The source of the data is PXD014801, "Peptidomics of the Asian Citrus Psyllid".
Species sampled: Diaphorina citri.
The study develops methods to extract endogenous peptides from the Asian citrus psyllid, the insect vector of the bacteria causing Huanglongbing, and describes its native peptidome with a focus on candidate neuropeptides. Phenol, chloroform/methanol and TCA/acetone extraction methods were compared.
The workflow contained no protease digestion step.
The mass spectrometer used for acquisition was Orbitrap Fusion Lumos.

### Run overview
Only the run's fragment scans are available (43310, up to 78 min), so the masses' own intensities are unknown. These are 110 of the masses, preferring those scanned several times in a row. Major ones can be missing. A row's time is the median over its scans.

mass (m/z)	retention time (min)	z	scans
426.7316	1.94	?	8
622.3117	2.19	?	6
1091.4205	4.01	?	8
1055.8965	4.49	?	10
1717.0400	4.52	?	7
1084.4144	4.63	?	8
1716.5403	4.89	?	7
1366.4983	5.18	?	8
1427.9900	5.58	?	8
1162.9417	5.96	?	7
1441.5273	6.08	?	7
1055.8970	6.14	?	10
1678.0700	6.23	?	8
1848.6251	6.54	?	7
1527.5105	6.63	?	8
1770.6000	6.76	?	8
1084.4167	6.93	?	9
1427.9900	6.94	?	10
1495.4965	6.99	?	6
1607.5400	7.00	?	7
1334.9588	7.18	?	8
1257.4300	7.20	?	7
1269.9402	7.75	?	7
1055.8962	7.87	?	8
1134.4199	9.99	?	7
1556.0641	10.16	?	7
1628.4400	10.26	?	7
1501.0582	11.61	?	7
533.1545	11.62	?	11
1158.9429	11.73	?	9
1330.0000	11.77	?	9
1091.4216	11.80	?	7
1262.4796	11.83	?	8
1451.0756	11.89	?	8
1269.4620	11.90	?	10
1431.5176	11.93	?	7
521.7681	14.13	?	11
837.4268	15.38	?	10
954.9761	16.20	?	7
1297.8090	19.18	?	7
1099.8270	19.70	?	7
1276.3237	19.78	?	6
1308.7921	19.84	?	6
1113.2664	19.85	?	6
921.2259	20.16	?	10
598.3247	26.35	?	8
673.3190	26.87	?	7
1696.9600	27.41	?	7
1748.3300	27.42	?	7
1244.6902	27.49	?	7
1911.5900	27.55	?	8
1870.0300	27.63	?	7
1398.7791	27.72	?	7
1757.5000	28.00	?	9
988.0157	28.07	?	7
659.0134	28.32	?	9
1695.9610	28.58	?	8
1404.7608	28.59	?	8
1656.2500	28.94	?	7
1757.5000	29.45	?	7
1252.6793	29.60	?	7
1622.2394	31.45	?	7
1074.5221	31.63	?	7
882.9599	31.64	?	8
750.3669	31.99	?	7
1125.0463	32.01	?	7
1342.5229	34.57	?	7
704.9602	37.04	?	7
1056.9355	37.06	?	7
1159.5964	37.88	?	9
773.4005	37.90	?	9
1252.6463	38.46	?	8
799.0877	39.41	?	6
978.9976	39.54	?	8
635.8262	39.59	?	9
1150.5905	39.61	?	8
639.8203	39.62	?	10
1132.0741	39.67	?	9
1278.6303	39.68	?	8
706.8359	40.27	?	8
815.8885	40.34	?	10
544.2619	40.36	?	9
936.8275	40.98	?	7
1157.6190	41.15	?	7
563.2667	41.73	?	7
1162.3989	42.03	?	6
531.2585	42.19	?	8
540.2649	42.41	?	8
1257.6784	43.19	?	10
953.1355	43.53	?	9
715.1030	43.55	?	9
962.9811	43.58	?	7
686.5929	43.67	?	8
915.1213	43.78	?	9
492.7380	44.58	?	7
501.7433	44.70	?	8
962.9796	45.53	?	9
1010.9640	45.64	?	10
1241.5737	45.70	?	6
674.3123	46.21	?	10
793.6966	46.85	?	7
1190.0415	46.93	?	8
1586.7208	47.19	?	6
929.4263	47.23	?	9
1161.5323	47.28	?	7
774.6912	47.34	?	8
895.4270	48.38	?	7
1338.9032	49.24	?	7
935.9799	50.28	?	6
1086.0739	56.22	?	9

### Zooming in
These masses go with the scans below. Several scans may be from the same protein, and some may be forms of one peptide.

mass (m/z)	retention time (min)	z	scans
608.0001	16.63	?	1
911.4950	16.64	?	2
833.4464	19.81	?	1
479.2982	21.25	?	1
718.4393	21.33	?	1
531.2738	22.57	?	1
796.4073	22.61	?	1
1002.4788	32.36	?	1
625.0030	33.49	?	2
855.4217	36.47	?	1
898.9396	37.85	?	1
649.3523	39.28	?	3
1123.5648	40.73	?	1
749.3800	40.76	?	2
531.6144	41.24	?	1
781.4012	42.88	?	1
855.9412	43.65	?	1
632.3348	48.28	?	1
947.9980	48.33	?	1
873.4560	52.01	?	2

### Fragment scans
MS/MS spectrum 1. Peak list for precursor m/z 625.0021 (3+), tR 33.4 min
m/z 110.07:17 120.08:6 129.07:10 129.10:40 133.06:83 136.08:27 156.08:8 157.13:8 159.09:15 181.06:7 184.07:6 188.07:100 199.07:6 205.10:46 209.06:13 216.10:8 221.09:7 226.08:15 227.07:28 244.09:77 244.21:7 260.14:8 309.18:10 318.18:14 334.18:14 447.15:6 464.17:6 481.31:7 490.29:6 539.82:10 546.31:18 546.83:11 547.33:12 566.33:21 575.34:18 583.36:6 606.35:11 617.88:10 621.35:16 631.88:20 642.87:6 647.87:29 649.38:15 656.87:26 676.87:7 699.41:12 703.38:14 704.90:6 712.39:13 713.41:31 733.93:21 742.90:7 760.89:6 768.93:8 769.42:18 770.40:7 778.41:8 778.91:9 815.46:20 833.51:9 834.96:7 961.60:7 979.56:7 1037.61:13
Proposed peptide: DQYGLMKHRLNKAIW [0.99]
From: Neuropeptide NTL (A0A2U9PFR7)
Fragment ions:
- immonium H, 110.07
- immonium Y, 136.08
- immonium W, 159.09
- y1, 205.10
- a2, 216.10
- b2-H2O, 226.08
- b2-NH3, 227.07
- b2, 244.09
- y2, 318.18
- int. YGL, 334.18
- b4-NH3, 447.15
- b4, 464.17
- y9 2+, 583.36
- y12 2+, 733.93
- b12 2+, 742.90
- b13-H2O 2+, 769.42
- b13 2+, 778.41
- b13 2+ isotope, 778.91
- y13 2+, 815.46
- b14 2+, 834.96
- y8, 1037.61

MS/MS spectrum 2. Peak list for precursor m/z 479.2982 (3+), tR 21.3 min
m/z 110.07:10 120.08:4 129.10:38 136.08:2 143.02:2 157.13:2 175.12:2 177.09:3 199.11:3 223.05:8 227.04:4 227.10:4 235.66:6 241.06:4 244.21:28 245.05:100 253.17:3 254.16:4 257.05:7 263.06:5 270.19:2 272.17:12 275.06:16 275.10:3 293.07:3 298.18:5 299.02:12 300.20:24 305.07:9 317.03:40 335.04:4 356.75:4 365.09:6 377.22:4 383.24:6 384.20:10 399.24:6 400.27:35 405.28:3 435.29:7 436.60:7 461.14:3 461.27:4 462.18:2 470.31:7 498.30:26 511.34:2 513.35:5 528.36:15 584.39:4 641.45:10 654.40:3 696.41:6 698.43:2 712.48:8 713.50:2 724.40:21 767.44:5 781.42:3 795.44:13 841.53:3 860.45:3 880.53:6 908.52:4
Proposed peptide: IREVPEALKPRK [0.99]
From: Uncharacterized protein LOC103522857 (LOC103522857, A0A1S3DQC2)
Fragment ions:
- y1-H2O, 129.10
- b2-NH3, 253.17
- b2, 270.19
- b5 2+, 298.18
- y6 2+, 356.75
- y3-NH3, 383.24
- b3, 399.24
- y3, 400.27
- a4, 470.31
- b4, 498.30
- y4-NH3, 511.34
- y4, 528.36
- y5, 641.45
- a6, 696.41
- y6, 712.48
- b6, 724.40
- a7, 767.44
- b7, 795.44
- y7, 841.53
- a8, 880.53
- b8, 908.52

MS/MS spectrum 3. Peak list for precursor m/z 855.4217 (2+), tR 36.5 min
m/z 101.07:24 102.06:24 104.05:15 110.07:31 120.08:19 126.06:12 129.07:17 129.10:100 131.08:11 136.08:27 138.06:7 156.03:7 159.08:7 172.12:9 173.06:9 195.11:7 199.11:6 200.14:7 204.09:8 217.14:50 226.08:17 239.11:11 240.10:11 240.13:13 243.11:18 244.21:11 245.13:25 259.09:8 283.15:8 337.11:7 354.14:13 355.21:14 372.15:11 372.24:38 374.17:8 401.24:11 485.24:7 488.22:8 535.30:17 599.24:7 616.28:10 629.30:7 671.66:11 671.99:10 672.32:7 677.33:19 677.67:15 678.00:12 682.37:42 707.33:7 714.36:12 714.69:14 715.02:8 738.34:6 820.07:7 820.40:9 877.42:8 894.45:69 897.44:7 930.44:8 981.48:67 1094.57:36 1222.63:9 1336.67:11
Proposed peptide: MLENQLSPDFYPTR-(amid) [0.99]
From: Neuropeptide NTL (A0A2U9PFR7)
Fragment ions:
- immonium Q, 101.07
- immonium E, 102.06
- immonium M, 104.05
- immonium F, 120.08
- immonium Y, 136.08
- int. PT, 199.11
- a2, 217.14
- int. NQ, 243.11
- b2, 245.13
- int. ENQ-H2O, 354.14
- y3-NH3, 355.21
- int. ENQ, 372.15
- y3, 372.24
- b3, 374.17
- int. LENQ, 485.24
- b4, 488.22
- y4, 535.30
- b5-NH3, 599.24
- b5, 616.28
- y5, 682.37
- y7-NH3, 877.42
- y7, 894.45
- y8, 981.48
- y9, 1094.57
- y10, 1222.63
- y11, 1336.67

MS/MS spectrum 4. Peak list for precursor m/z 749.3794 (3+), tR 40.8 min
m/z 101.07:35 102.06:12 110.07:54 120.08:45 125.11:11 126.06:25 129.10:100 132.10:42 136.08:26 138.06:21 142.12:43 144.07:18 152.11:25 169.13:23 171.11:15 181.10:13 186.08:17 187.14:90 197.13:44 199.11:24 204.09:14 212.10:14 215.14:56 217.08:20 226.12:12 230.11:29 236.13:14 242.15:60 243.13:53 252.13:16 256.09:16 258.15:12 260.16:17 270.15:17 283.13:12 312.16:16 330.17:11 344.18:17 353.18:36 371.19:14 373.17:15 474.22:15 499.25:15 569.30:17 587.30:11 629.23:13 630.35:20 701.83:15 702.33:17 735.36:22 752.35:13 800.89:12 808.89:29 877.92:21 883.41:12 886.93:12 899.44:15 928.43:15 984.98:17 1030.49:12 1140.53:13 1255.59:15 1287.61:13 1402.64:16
Proposed peptide: LTDTGVLEMSRHEFPTATQL [0.90]
From: Uncharacterized protein LOC103520002 isoform X1 (LOC103520002, A0A1S3DLC2)
Fragment ions:
- immonium Q, 101.07
- immonium E, 102.06
- immonium H, 110.07
- immonium F, 120.08
- y1, 132.10
- a2, 187.14
- b2-H2O, 197.13
- b2, 215.14
- y2-H2O, 242.15
- y2-NH3, 243.13
- int. PTA-H2O, 252.13
- int. TGV, 258.15
- y2, 260.16
- int. PTA, 270.15
- b3-H2O, 312.16
- b3, 330.17
- y3-NH3, 344.18
- int. DTGV, 373.17
- int. PTATQ, 499.25
- b6-H2O, 569.30
- b6, 587.30
- y6, 630.35
- b13 2+, 735.36
- b14 2+, 808.89
- b18-H2O 2+, 984.98

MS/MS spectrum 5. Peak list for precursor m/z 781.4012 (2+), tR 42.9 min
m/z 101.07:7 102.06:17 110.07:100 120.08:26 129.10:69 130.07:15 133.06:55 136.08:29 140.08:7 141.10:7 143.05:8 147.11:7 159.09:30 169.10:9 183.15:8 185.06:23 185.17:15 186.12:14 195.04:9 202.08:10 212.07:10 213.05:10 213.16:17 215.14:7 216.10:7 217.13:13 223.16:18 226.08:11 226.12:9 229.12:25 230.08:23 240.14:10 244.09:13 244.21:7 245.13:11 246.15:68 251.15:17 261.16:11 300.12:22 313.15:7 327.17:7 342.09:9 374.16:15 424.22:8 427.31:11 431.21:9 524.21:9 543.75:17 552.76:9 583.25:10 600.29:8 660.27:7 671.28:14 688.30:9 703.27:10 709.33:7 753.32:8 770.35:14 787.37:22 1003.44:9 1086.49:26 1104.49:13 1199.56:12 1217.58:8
Proposed peptide: SGPANNFVSETLVLN [0.99]
From: Keratin-associated protein 5-4-like (LOC113470498, A0A3Q0J8M7) (or a close relative)
Fragment ions:
- immonium E, 102.06
- immonium F, 120.08
- y1, 133.06
- int. GPA, 226.12
- y2-NH3, 229.12
- y2, 246.15
- b4, 313.15
- int. SETL, 431.21
- b6-NH3, 524.21
- b7-NH3, 671.28
- b7, 688.30
- b8-NH3, 770.35
- b8, 787.37
- b10, 1003.44
- b11-H2O, 1086.49
- b11, 1104.49
- b12-H2O, 1199.56
- b12, 1217.58

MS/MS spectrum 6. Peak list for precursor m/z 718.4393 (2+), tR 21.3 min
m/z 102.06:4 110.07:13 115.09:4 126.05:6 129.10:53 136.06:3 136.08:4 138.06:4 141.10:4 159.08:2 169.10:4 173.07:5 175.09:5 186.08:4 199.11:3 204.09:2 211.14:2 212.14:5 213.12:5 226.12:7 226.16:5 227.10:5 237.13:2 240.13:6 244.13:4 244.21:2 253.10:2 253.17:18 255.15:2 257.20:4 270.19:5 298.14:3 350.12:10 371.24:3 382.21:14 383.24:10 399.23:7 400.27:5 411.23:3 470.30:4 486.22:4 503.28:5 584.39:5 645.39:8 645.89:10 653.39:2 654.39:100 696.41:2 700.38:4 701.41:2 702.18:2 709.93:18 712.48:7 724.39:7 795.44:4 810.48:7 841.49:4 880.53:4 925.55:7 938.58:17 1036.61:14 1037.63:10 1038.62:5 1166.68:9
Same neutral mass as scan 2, at another charge and at about the same time. Recurring here: scan 2's b2, b3, b6, b7, y3 and y6.
Proposed peptide: IREVPEALKPRK [0.99]
From: Uncharacterized protein LOC103522857 (LOC103522857, A0A1S3DQC2)
Fragment ions:
- immonium E, 102.06
- y1-H2O, 129.10
- b2-NH3, 253.17
- b2, 270.19
- int. PEA, 298.14
- a3, 371.24
- b3-NH3, 382.21
- y3-NH3, 383.24
- b3, 399.23
- y3, 400.27
- int. PEAL, 411.23
- b11 2+, 645.39
- b11 2+ isotope, 645.89
- y11-NH3 2+, 653.39
- a6, 696.41
- precursor-NH3 2+, 709.93
- y6, 712.48
- b6, 724.39
- b7, 795.44
- y8, 938.58
- b9, 1036.61
- y9, 1037.63
- y10, 1166.68

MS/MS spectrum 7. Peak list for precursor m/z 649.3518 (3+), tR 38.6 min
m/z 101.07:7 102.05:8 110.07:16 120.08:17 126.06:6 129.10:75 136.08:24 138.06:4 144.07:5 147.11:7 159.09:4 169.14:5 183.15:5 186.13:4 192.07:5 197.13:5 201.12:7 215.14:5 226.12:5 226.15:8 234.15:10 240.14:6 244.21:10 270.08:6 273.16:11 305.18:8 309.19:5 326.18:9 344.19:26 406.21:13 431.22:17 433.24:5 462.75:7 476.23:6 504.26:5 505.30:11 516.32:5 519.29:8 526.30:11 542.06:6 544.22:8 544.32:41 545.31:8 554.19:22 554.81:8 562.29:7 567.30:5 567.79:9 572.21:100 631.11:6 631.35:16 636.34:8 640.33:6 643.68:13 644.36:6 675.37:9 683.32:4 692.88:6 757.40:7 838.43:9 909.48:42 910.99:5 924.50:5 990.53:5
Proposed peptide: KPQERGDLIAYLEQASK [0.99]
From: Cytochrome c (LOC103507048, A0A1S3CX88)
Fragment ions:
- immonium Q, 101.07
- immonium E, 102.05
- y1-H2O, 129.10
- immonium Y, 136.08
- y1, 147.11
- b2, 226.15
- y2, 234.15
- y3, 305.18
- b7 2+, 406.21
- y4, 433.24
- b8 2+, 462.75
- b9 2+, 519.29
- b10 2+, 554.81
- y5, 562.29
- b11 2+, 636.34
- precursor-NH3 3+, 643.68
- y6, 675.37
- b12 2+, 692.88
- b13 2+, 757.40
- y7, 838.43
- y8, 909.48
- b8, 924.50

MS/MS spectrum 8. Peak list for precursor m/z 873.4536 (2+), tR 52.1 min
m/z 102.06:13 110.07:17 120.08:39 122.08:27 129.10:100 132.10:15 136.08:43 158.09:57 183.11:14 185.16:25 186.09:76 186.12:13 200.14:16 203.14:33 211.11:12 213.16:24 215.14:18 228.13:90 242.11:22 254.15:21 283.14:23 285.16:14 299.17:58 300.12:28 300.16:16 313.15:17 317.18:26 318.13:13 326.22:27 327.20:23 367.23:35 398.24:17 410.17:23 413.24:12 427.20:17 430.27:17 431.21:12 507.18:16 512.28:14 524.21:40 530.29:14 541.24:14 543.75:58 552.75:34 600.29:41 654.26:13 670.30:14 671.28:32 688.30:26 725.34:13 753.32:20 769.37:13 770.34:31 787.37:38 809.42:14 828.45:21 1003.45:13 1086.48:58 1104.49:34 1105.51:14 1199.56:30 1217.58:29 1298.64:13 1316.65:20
Compared with scan 5, the neutral mass is about 184.10 Da heavier. The peaks in common include that scan's b4, b7, b8, b10, b11 and b12.
Proposed peptide: SGPANNFVSETLVLNAL [0.99]
From: Keratin-associated protein 5-4-like (LOC113470498, A0A3Q0J8M7) (or a close relative)
Fragment ions:
- immonium E, 102.06
- immonium F, 120.08
- y1, 132.10
- y2, 203.14
- b3, 242.11
- a4, 285.16
- y3-H2O, 299.17
- int. SET-H2O, 300.12
- y3-NH3, 300.16
- b4, 313.15
- y3, 317.18
- int. SET, 318.13
- int. VLN, 327.20
- int. VLNA, 398.24
- b5-NH3, 410.17
- y4-NH3, 413.24
- b5, 427.20
- y4, 430.27
- int. SETL, 431.21
- b6-NH3, 524.21
- b6, 541.24
- b7-H2O, 670.30
- b7-NH3, 671.28
- b7, 688.30
- b8-H2O, 769.37
- b8-NH3, 770.34
- b8, 787.37
- b10, 1003.45
- b11-H2O, 1086.48
- b11, 1104.49
- b12-H2O, 1199.56
- b12, 1217.58
- b13-H2O, 1298.64
- b13, 1316.65

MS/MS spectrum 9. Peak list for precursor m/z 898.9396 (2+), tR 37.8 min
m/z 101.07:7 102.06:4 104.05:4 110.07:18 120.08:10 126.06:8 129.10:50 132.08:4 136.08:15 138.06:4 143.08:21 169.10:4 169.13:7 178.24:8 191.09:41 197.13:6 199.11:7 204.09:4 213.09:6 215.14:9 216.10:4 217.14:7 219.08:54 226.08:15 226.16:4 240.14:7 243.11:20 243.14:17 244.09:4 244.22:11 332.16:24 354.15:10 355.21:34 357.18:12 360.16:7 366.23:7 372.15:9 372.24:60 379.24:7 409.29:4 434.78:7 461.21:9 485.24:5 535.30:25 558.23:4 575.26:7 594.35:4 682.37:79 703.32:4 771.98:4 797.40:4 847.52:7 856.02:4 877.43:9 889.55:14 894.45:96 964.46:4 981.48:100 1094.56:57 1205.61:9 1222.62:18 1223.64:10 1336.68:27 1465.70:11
Relative to scan 3, this peptide measures about 87.04 Da heavier. Shared peaks include that scan's y3, y4, y5, y7, y8, y9, y10 and y11. Moved by the same mass: that scan's b2 to 332.16 (b3 here), b3 to 461.21 (b4 here), b4 to 575.26 (b5 here), b5 to 703.32 (b6 here).
Proposed peptide: SMLENQLSPDFYPTR-(amid) [0.99]
From: Neuropeptide NTL (A0A2U9PFR7)
Fragment ions:
- immonium Q, 101.07
- immonium E, 102.06
- immonium M, 104.05
- immonium F, 120.08
- immonium Y, 136.08
- a2, 191.09
- int. PT, 199.11
- int. PD, 213.09
- int. LE-CO, 215.14
- int. EN-CO, 216.10
- b2, 219.08
- int. EN-H2O, 226.08
- int. NQ, 243.11
- int. LE, 243.14
- int. EN, 244.09
- b3, 332.16
- y3-NH3, 355.21
- int. LEN, 357.18
- int. PDF, 360.16
- int. ENQ, 372.15
- y3, 372.24
- b4, 461.21
- int. LENQ, 485.24
- y4, 535.30
- b5-NH3, 558.23
- b5, 575.26
- y5, 682.37
- b6, 703.32
- y6, 797.40
- y7-NH3, 877.43
- y7, 894.45
- y8-NH3, 964.46
- y8, 981.48
- y9, 1094.56
- y10-NH3, 1205.61
- y10, 1222.62
- y11, 1336.68
- y12, 1465.70

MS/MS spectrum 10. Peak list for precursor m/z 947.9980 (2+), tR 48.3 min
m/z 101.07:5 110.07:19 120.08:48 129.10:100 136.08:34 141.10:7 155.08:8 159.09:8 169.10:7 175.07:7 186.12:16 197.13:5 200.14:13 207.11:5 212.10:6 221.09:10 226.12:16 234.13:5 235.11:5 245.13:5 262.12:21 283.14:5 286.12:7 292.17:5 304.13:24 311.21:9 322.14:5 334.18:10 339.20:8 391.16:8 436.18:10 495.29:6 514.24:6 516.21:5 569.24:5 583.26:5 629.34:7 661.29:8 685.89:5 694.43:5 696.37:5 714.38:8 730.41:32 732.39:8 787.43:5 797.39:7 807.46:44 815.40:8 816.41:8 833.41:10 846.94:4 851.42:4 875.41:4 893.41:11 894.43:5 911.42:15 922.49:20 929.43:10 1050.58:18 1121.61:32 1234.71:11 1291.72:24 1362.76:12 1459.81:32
Proposed peptide: SSFNPAGLAKDGFRMILA [0.99]
From: Keratin-associated protein 5-4-like (LOC113470498, A0A3Q0J8M7) (or a close relative)
Fragment ions:
- immonium F, 120.08
- int. PA-CO, 141.10
- int. PA, 169.10
- b2, 175.07
- int. AK, 200.14
- int. SF-CO, 207.11
- int. NP, 212.10
- int. PAG, 226.12
- int. FN-CO, 234.13
- int. SF, 235.11
- int. MI, 245.13
- int. FN, 262.12
- int. NPA, 283.14
- b3-H2O, 304.13
- b3, 322.14
- int. PAGL, 339.20
- b4, 436.18
- b5-NH3, 516.21
- b7, 661.29
- y14 2+, 730.41
- y15 2+, 787.43
- y7, 807.46
- b16 2+, 846.94
- y8, 922.49
- y9, 1050.58
- y10, 1121.61
- y11, 1234.71
- y12, 1291.72
- y13, 1362.76
- y14, 1459.81

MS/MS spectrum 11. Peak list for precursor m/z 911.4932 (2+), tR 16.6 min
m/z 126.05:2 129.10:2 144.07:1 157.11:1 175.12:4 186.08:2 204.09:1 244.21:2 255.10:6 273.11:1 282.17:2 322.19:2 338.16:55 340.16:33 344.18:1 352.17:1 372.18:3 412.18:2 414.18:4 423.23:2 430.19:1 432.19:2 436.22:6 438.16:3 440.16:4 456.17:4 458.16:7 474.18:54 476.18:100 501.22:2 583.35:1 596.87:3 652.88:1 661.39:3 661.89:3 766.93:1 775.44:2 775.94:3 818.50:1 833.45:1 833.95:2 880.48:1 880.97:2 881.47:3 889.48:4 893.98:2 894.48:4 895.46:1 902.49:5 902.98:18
Proposed peptide: (ac)-TEVEETQKKKRTFR [0.99]
From: 40S ribosomal protein S15 (Q0PXY4)
Fragment ions:
- b1, 144.07
- y1-H2O, 157.11
- y1, 175.12
- b2-H2O, 255.10
- b2, 273.11
- y2, 322.19
- a3, 344.18
- b3, 372.18
- y3, 423.23
- b4, 501.22
- y9 2+, 596.87
- y10-NH3 2+, 652.88
- y10 2+, 661.39
- y10 2+ isotope, 661.89
- y12-NH3 2+, 766.93
- y12 2+, 775.44
- y12 2+ isotope, 775.94
- y6-NH3, 818.50
- precursor-H2O 2+, 902.49
- precursor-NH3 2+, 902.98

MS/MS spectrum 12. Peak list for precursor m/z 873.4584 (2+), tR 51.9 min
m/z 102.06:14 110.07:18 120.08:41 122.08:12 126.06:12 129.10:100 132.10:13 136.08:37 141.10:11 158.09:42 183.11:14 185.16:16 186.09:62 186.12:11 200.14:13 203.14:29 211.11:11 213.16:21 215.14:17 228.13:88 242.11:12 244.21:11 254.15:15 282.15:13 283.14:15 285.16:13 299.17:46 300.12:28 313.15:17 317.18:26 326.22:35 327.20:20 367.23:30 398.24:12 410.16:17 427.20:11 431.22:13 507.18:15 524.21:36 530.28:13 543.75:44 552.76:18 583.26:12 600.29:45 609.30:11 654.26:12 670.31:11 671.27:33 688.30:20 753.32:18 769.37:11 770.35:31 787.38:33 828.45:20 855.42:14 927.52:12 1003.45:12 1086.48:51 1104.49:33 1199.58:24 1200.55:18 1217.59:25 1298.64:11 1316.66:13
The same precursor as scan 8 and at about the same time. The peaks in common include that scan's b8, b10, b11, b12, b13, y1, y2 and y3.
Proposed peptide: SGPANNFVSETLVLNAL [0.99]
From: Keratin-associated protein 5-4-like (LOC113470498, A0A3Q0J8M7) (or a close relative)
Fragment ions:
- immonium E, 102.06
- immonium F, 120.08
- y1, 132.10
- y2, 203.14
- b3, 242.11
- a4, 285.16
- y3-H2O, 299.17
- b4, 313.15
- y3, 317.18
- int. VLN, 327.20
- int. VLNA, 398.24
- b5-NH3, 410.16
- b5, 427.20
- int. SETL, 431.22
- b6-NH3, 524.21
- b7-NH3, 671.27
- b7, 688.30
- b8-H2O, 769.37
- b8-NH3, 770.35
- b8, 787.38
- b10, 1003.45
- b11-H2O, 1086.48
- b11, 1104.49
- b12-H2O, 1199.58
- b12-NH3, 1200.55
- b12, 1217.59
- b13-H2O, 1298.64
- b13, 1316.66

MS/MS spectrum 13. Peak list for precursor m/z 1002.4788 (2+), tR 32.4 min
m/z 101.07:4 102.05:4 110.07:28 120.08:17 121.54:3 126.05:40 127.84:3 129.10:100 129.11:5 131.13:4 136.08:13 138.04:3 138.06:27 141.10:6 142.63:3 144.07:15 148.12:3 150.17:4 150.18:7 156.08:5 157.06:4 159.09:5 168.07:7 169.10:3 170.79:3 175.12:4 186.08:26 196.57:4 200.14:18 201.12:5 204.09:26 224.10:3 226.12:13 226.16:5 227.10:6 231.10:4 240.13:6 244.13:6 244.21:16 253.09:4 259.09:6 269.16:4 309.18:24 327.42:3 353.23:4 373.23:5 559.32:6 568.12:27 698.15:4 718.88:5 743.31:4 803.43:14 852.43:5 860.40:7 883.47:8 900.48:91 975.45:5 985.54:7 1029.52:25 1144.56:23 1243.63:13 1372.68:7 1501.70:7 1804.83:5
Proposed peptide: AKSSEEEVDEPPFWAQR-(amid) [0.98]
From: Neuropeptide NTL (A0A2U9PFR7)
Fragment ions:
- immonium Q, 101.07
- immonium E, 102.05
- immonium F, 120.08
- immonium W, 159.09
- b2, 200.14
- b3-H2O, 269.16
- y3, 373.23
- y4, 559.32
- b7-H2O, 743.31
- y6, 803.43
- b8, 860.40
- y7-NH3, 883.47
- y7, 900.48
- b9, 975.45
- y8, 1029.52
- y9, 1144.56
- y10, 1243.63
- y11, 1372.68
- y12, 1501.70
- y15, 1804.83

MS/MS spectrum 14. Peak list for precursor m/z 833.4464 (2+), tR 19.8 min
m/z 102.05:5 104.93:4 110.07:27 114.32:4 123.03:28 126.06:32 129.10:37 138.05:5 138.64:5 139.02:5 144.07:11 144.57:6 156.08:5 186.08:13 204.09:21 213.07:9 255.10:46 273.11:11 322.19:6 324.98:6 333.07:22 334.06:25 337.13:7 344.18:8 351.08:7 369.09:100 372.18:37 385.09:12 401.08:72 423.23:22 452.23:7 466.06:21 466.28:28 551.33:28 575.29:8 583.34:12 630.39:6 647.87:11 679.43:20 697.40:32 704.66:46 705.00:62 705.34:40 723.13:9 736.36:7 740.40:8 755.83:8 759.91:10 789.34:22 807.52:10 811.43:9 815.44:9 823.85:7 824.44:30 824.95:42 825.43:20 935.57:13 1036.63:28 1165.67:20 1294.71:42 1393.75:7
Compared with scan 11, this peptide measures about 156.09 Da lighter. Shared peaks include that scan's b1, b2 and b3. Moved by the same mass, divided by the ion's charge: scan 11's y10 2+ to 583.34 (y9 2+ here), y12 2+ to 697.40 (y11 2+ here).
Proposed peptide: (ac)-TEVEETQKKKRTF [0.99]
From: 40S ribosomal protein S15 (Q0PXY4)
Fragment ions:
- immonium E, 102.05
- b1, 144.07
- b2-H2O, 255.10
- b2, 273.11
- a3, 344.18
- b3, 372.18
- y3, 423.23
- y4, 551.33
- y9 2+, 583.34
- y10 2+, 647.87
- y5, 679.43
- y11 2+, 697.40
- y6, 807.52
- precursor-H2O 2+, 824.44
- y7, 935.57
- y8, 1036.63
- y9, 1165.67
- y10, 1294.71

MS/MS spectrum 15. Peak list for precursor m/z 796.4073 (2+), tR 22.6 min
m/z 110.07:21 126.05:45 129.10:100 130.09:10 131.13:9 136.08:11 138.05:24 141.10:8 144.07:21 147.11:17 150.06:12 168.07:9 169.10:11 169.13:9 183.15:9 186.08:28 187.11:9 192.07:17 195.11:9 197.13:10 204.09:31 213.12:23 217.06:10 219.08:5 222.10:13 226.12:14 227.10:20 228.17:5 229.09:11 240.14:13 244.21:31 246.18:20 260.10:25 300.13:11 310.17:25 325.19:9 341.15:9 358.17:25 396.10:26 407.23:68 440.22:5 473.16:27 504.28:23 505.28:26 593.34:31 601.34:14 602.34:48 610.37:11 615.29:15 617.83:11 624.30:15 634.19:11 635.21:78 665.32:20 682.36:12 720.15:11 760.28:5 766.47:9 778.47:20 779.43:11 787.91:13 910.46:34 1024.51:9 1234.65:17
Proposed peptide: KNDPLNPHDDTVVK [0.90]
From: DNA-directed RNA polymerase II subunit RPB1-like (LOC103520562, A0A1S3DKT0)
Fragment ions:
- immonium H, 110.07
- y1-H2O, 129.10
- y1-NH3, 130.09
- y1, 147.11
- b2-NH3, 226.12
- y2-H2O, 228.17
- y2, 246.18
- b3-NH3, 341.15
- b3, 358.17
- b11-H2O 2+, 615.29
- y11 2+, 617.83
- b11 2+, 624.30
- b6-NH3, 665.32
- b6, 682.36
- precursor-NH3 2+, 787.91
- y8, 910.46
- y9, 1024.51
- y11, 1234.65

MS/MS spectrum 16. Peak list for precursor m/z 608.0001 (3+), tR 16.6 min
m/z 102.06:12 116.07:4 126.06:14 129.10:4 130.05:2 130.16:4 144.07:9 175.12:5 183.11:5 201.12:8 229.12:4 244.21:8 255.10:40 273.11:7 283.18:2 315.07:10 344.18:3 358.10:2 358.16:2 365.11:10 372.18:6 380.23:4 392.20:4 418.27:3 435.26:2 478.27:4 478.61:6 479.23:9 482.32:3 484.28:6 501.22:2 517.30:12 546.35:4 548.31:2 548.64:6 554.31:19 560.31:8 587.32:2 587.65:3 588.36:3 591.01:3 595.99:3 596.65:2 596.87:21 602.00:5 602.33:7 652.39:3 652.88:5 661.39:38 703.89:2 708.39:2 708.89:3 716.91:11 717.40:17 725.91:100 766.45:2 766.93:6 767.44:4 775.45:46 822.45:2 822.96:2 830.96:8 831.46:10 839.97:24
The same neutral mass as scan 11, in a different charge state and at about the same time. Recurring here: scan 11's b1, b2, b3, b4, y1, y9 2+, y10 2+ and y12 2+.
Proposed peptide: (ac)-TEVEETQKKKRTFR [0.99]
From: 40S ribosomal protein S15 (Q0PXY4)
Fragment ions:
- immonium E, 102.06
- a1, 116.07
- b1, 144.07
- y1, 175.12
- int. EV-CO, 201.12
- int. EV, 229.12
- b2-H2O, 255.10
- b2, 273.11
- a3, 344.18
- int. EVE, 358.16
- b3, 372.18
- y6 2+, 418.27
- y7 2+, 482.32
- y11 3+, 484.28
- b4, 501.22
- y12 3+, 517.30
- y8 2+, 546.35
- y13 3+, 560.31
- y9-NH3 2+, 588.36
- y9 2+, 596.87
- precursor-H2O 3+, 602.00
- precursor-NH3 3+, 602.33
- y10-H2O 2+, 652.39
- y10-NH3 2+, 652.88
- y10 2+, 661.39
- y11-H2O 2+, 716.91
- y11-NH3 2+, 717.40
- y11 2+, 725.91
- y12-H2O 2+, 766.45
- y12-NH3 2+, 766.93
- y12 2+, 775.45
- y13-H2O 2+, 830.96
- y13-NH3 2+, 831.46
- y13 2+, 839.97

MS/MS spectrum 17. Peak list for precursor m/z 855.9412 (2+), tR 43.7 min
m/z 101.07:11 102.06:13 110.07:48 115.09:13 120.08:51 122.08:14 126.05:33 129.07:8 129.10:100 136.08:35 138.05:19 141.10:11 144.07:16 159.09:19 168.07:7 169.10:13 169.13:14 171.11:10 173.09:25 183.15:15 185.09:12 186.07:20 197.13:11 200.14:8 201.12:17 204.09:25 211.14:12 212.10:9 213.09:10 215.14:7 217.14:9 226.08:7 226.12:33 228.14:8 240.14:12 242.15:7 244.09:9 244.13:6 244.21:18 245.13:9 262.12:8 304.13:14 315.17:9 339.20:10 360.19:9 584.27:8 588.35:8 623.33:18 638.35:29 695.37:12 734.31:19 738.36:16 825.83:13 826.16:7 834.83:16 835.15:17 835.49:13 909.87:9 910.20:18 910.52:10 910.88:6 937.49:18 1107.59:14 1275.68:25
Against scan 10, this peptide measures about 184.11 Da lighter. Moved by the same mass: that scan's y7 to 623.33 (y5 here), y8 to 738.36 (y6 here), y10 to 937.49 (y8 here), y12 to 1107.59 (y10 here), y14 to 1275.68 (y12 here).
Proposed peptide: SSFNPAGLAKDGFRMI [0.90]
From: Keratin-associated protein 5-4-like (LOC113470498, A0A3Q0J8M7) (or a close relative)
Fragment ions:
- immonium F, 120.08
- y2-H2O, 245.13
- b3-H2O, 304.13
- y5, 623.33
- y12 2+, 638.35
- y13 2+, 695.37
- y6, 738.36
- y8, 937.49
- y10, 1107.59
- y12, 1275.68

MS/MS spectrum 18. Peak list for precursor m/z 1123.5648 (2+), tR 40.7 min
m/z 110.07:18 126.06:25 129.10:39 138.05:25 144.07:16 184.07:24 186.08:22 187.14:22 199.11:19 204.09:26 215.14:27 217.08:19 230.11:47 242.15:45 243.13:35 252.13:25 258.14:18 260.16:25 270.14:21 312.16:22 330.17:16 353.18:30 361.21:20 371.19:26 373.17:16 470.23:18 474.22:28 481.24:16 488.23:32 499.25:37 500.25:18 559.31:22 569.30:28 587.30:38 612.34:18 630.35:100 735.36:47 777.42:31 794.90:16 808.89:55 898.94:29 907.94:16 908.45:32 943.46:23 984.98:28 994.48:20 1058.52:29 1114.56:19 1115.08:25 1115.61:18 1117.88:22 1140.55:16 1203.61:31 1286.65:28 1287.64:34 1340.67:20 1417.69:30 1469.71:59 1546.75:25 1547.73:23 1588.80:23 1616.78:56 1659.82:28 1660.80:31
The same neutral mass as scan 4, in a different charge state and at about the same time. Recurring here: scan 4's b2, b3, b6, b13 2+, b14 2+, y2 and y6.
Proposed peptide: LTDTGVLEMSRHEFPTATQL [0.99]
From: Uncharacterized protein LOC103520002 isoform X1 (LOC103520002, A0A1S3DLC2)
Fragment ions:
- immonium H, 110.07
- a2, 187.14
- int. PT, 199.11
- b2, 215.14
- int. TD, 217.08
- int. TQ, 230.11
- y2-H2O, 242.15
- y2-NH3, 243.13
- int. PTA-H2O, 252.13
- int. TGV, 258.14
- y2, 260.16
- int. PTA, 270.14
- b3-H2O, 312.16
- b3, 330.17
- y3, 361.21
- int. DTGV, 373.17
- b5-H2O, 470.23
- b5, 488.23
- int. PTATQ, 499.25
- a6, 559.31
- b6-H2O, 569.30
- b6, 587.30
- y6-H2O, 612.34
- y6, 630.35
- b13 2+, 735.36
- y7, 777.42
- b14 2+, 808.89
- b16-H2O 2+, 898.94
- b16 2+, 907.94
- y16 2+, 908.45
- b17 2+, 943.46
- b18-H2O 2+, 984.98
- y19-NH3 2+, 1058.52
- precursor-H2O 2+, 1114.56
- b11, 1203.61
- y11, 1286.65
- b12, 1340.67
- y12, 1417.69
- b13, 1469.71
- y13, 1546.75
- b14, 1616.78
- y14, 1659.82

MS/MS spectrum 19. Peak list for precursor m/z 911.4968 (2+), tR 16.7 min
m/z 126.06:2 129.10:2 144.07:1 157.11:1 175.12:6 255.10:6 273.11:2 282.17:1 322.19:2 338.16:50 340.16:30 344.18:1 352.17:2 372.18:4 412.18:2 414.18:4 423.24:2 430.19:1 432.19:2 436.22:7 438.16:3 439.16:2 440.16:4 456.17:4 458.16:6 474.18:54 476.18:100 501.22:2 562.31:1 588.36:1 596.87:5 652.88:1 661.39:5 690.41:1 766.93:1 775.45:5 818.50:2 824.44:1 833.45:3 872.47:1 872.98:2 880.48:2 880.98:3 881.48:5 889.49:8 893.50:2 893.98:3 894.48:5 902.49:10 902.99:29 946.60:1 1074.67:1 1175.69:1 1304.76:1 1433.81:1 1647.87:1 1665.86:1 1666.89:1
The same neutral mass as scan 16, at another charge and at about the same time. The peaks in common include that scan's b1, b2, b3, b4, y1, y9 2+, y10 2+ and y12 2+.
Proposed peptide: (ac)-TEVEETQKKKRTFR [0.99]
From: 40S ribosomal protein S15 (Q0PXY4)
Fragment ions:
- b1, 144.07
- y1-H2O, 157.11
- y1, 175.12
- b2-H2O, 255.10
- b2, 273.11
- y2, 322.19
- a3, 344.18
- b3, 372.18
- y3, 423.24
- b4, 501.22
- y4-NH3, 562.31
- y9 2+, 596.87
- y10-NH3 2+, 652.88
- y10 2+, 661.39
- y5-NH3, 690.41
- y12-NH3 2+, 766.93
- y12 2+, 775.45
- y6-NH3, 818.50
- b13 2+, 824.44
- precursor-H2O 2+, 902.49
- precursor-NH3 2+, 902.99
- y7-NH3, 946.60
- y9-NH3, 1175.69
- y10-NH3, 1304.76
- b13, 1647.87

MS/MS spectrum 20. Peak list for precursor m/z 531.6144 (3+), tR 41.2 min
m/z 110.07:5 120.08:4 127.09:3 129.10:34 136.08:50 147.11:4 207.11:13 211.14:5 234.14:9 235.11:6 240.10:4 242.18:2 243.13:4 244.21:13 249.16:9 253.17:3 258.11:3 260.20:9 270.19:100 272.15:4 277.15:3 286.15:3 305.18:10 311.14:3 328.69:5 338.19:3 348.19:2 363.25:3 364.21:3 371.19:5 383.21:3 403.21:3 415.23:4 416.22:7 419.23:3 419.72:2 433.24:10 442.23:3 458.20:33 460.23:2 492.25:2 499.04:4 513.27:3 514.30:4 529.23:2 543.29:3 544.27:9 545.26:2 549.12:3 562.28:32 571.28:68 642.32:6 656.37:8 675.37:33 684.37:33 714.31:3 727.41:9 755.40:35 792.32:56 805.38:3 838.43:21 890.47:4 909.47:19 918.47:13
Compared with scan 7, the neutral mass is about 353.21 Da lighter. Shared peaks include that scan's y1, y2, y3, y4, y5, y6, y7 and y8. Shifted by that mass: scan 7's b8 to 571.28 (b5 here).
Proposed peptide: ERGDLIAYLEQASK [0.99]
From: Cytochrome c (LOC103507048, A0A1S3CX88)
Fragment ions:
- y1-H2O, 129.10
- immonium Y, 136.08
- y1, 147.11
- int. AY-CO, 207.11
- y2, 234.14
- int. AY, 235.11
- int. EQ-H2O, 240.10
- int. LE, 243.13
- int. YL-CO, 249.16
- int. EQ, 258.11
- int. YL, 277.15
- b2, 286.15
- y3, 305.18
- y6 2+, 338.19
- int. IAY, 348.19
- int. LEQ, 371.19
- y4-H2O, 415.23
- y4-NH3, 416.22
- y7 2+, 419.72
- y4, 433.24
- int. LEQA, 442.23
- b4, 458.20
- a5, 543.29
- y5-H2O, 544.27
- y5, 562.28
- b5, 571.28
- a6, 656.37
- y6, 675.37
- b6, 684.37
- a7, 727.41
- b7, 755.40
- y7, 838.43
- a8, 890.47
- y8, 909.47
- b8, 918.47

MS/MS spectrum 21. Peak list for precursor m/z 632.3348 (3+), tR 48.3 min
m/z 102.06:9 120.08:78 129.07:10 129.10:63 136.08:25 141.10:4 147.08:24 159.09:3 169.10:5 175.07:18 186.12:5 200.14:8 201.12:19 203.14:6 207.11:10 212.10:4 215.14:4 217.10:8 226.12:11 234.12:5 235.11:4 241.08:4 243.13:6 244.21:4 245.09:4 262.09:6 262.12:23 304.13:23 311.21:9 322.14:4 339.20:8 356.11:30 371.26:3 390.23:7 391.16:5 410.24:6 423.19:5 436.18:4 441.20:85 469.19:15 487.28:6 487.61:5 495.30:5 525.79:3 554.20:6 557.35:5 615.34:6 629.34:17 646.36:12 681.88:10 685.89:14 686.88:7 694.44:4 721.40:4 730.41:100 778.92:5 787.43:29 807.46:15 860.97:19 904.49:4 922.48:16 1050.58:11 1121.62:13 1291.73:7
Same neutral mass as scan 10, in a different charge state and at about the same time. The peaks in common include scan 10's b3, y7, y8, y9, y10, y12, y14 2+ and y15 2+.
Proposed peptide: SSFNPAGLAKDGFRMILA [0.99]
From: Keratin-associated protein 5-4-like (LOC113470498, A0A3Q0J8M7) (or a close relative)
Fragment ions:
- immonium F, 120.08
- int. AG, 129.07
- int. PA-CO, 141.10
- a2, 147.08
- int. PA, 169.10
- b2, 175.07
- int. AK, 200.14
- y2, 203.14
- int. SF-CO, 207.11
- int. NP, 212.10
- int. SF-H2O, 217.10
- int. PAG, 226.12
- int. FN-CO, 234.12
- int. SF, 235.11
- int. FN, 262.12
- b3-H2O, 304.13
- b3, 322.14
- int. PAGL, 339.20
- int. PAGLA, 410.24
- y9 2+, 525.79
- y12 2+, 646.36
- y13 2+, 681.88
- y14-H2O 2+, 721.40
- y14 2+, 730.41
- y15-NH3 2+, 778.92
- y15 2+, 787.43
- y7, 807.46
- y16 2+, 860.97
- y17 2+, 904.49
- y8, 922.48
- y9, 1050.58
- y10, 1121.62
- y12, 1291.73

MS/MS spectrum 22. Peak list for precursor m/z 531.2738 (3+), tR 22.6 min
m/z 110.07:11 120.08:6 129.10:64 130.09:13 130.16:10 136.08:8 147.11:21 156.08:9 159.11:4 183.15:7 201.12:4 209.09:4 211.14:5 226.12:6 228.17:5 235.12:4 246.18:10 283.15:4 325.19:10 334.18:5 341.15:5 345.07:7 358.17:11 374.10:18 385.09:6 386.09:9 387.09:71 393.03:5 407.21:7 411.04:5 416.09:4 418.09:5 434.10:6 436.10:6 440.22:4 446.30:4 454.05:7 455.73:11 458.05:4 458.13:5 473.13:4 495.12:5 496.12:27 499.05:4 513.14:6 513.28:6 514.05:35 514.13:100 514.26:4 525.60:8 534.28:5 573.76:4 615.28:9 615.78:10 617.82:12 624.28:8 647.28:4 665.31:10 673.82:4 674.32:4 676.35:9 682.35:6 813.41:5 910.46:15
Same neutral mass as scan 15, in a different charge state and at about the same time. The peaks in common include scan 15's b3, b6, b11 2+, y1, y2, y8 and y11 2+.
Proposed peptide: KNDPLNPHDDTVVK [0.99]
From: DNA-directed RNA polymerase II subunit RPB1-like (LOC103520562, A0A1S3DKT0)
Fragment ions:
- immonium H, 110.07
- y1-H2O, 129.10
- y1-NH3, 130.09
- y1, 147.11
- b2-NH3, 226.12
- y2-H2O, 228.17
- y2, 246.18
- int. PLN, 325.19
- b3-NH3, 341.15
- b3, 358.17
- y7 2+, 407.21
- int. NDPL, 440.22
- y4, 446.30
- y8 2+, 455.73
- precursor-NH3 3+, 525.60
- b10 2+, 573.76
- b11-H2O 2+, 615.28
- b11-H2O 2+ isotope, 615.78
- y11 2+, 617.82
- b11 2+, 624.28
- b12 2+, 673.82
- b12 2+ isotope, 674.32
- y6, 676.35
- b6, 682.35
- y7, 813.41
- y8, 910.46

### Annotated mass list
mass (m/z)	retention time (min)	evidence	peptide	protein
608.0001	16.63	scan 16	(ac)-TEVEETQKKKRTFR	40S ribosomal protein S15 (Q0PXY4)
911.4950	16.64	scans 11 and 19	(ac)-TEVEETQKKKRTFR	40S ribosomal protein S15 (Q0PXY4)
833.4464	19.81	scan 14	(ac)-TEVEETQKKKRTF	40S ribosomal protein S15 (Q0PXY4)
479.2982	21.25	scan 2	IREVPEALKPRK	Uncharacterized protein LOC103522857 (A0A1S3DQC2)
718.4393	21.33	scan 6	IREVPEALKPRK	Uncharacterized protein LOC103522857 (A0A1S3DQC2)
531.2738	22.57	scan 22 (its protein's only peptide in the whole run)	KNDPLNPHDDTVVK	DNA-directed RNA polymerase II subunit RPB1-like (A0A1S3DKT0) (rests on one peptide)
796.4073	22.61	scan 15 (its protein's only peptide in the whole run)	KNDPLNPHDDTVVK	DNA-directed RNA polymerase II subunit RPB1-like (A0A1S3DKT0) (rests on one peptide)
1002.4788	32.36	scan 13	AKSSEEEVDEPPFWAQR-(amid)	Neuropeptide NTL (A0A2U9PFR7)
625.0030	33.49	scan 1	DQYGLMKHRLNKAIW	Neuropeptide NTL (A0A2U9PFR7)
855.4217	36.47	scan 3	MLENQLSPDFYPTR-(amid)	Neuropeptide NTL (A0A2U9PFR7)
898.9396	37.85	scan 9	SMLENQLSPDFYPTR-(amid)	Neuropeptide NTL (A0A2U9PFR7)
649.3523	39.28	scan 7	KPQERGDLIAYLEQASK	Cytochrome c (A0A1S3CX88)
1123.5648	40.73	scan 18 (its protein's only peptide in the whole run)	LTDTGVLEMSRHEFPTATQL	Uncharacterized protein LOC103520002 isoform X1 (A0A1S3DLC2) (rests on one peptide)
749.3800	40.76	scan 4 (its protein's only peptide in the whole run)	LTDTGVLEMSRHEFPTATQL	Uncharacterized protein LOC103520002 isoform X1 (A0A1S3DLC2) (rests on one peptide)
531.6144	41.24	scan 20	ERGDLIAYLEQASK	Cytochrome c (A0A1S3CX88)
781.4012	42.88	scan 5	SGPANNFVSETLVLN	Keratin-associated protein 5-4-like (A0A3Q0J8M7) (or a close relative)
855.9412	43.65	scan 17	SSFNPAGLAKDGFRMI	Keratin-associated protein 5-4-like (A0A3Q0J8M7) (or a close relative)
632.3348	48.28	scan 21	SSFNPAGLAKDGFRMILA	Keratin-associated protein 5-4-like (A0A3Q0J8M7) (or a close relative)
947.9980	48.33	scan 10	SSFNPAGLAKDGFRMILA	Keratin-associated protein 5-4-like (A0A3Q0J8M7) (or a close relative)
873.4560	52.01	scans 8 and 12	SGPANNFVSETLVLNAL	Keratin-associated protein 5-4-like (A0A3Q0J8M7) (or a close relative)

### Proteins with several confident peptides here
- Scans 1, 3, 9 and 13: 4 peptides of Neuropeptide NTL (A0A2U9PFR7). These scans cover residues 36-50, 54-70 and 170-184 of its 214 residues.
- Scans 5, 8, 10, 12, 17 and 21: 4 peptides of Keratin-associated protein 5-4-like (LOC113470498, A0A3Q0J8M7). These scans cover residues 22-56 of its 120 residues.
- Scans 7 and 20: 2 peptides of Cytochrome c (LOC103507048, A0A1S3CX88). These scans cover residues 92-108 of its 108 residues.
- Scans 11, 14, 16 and 19: 2 peptides of 40S ribosomal protein S15 (Q0PXY4). These scans cover residues 2-15 of its 147 residues.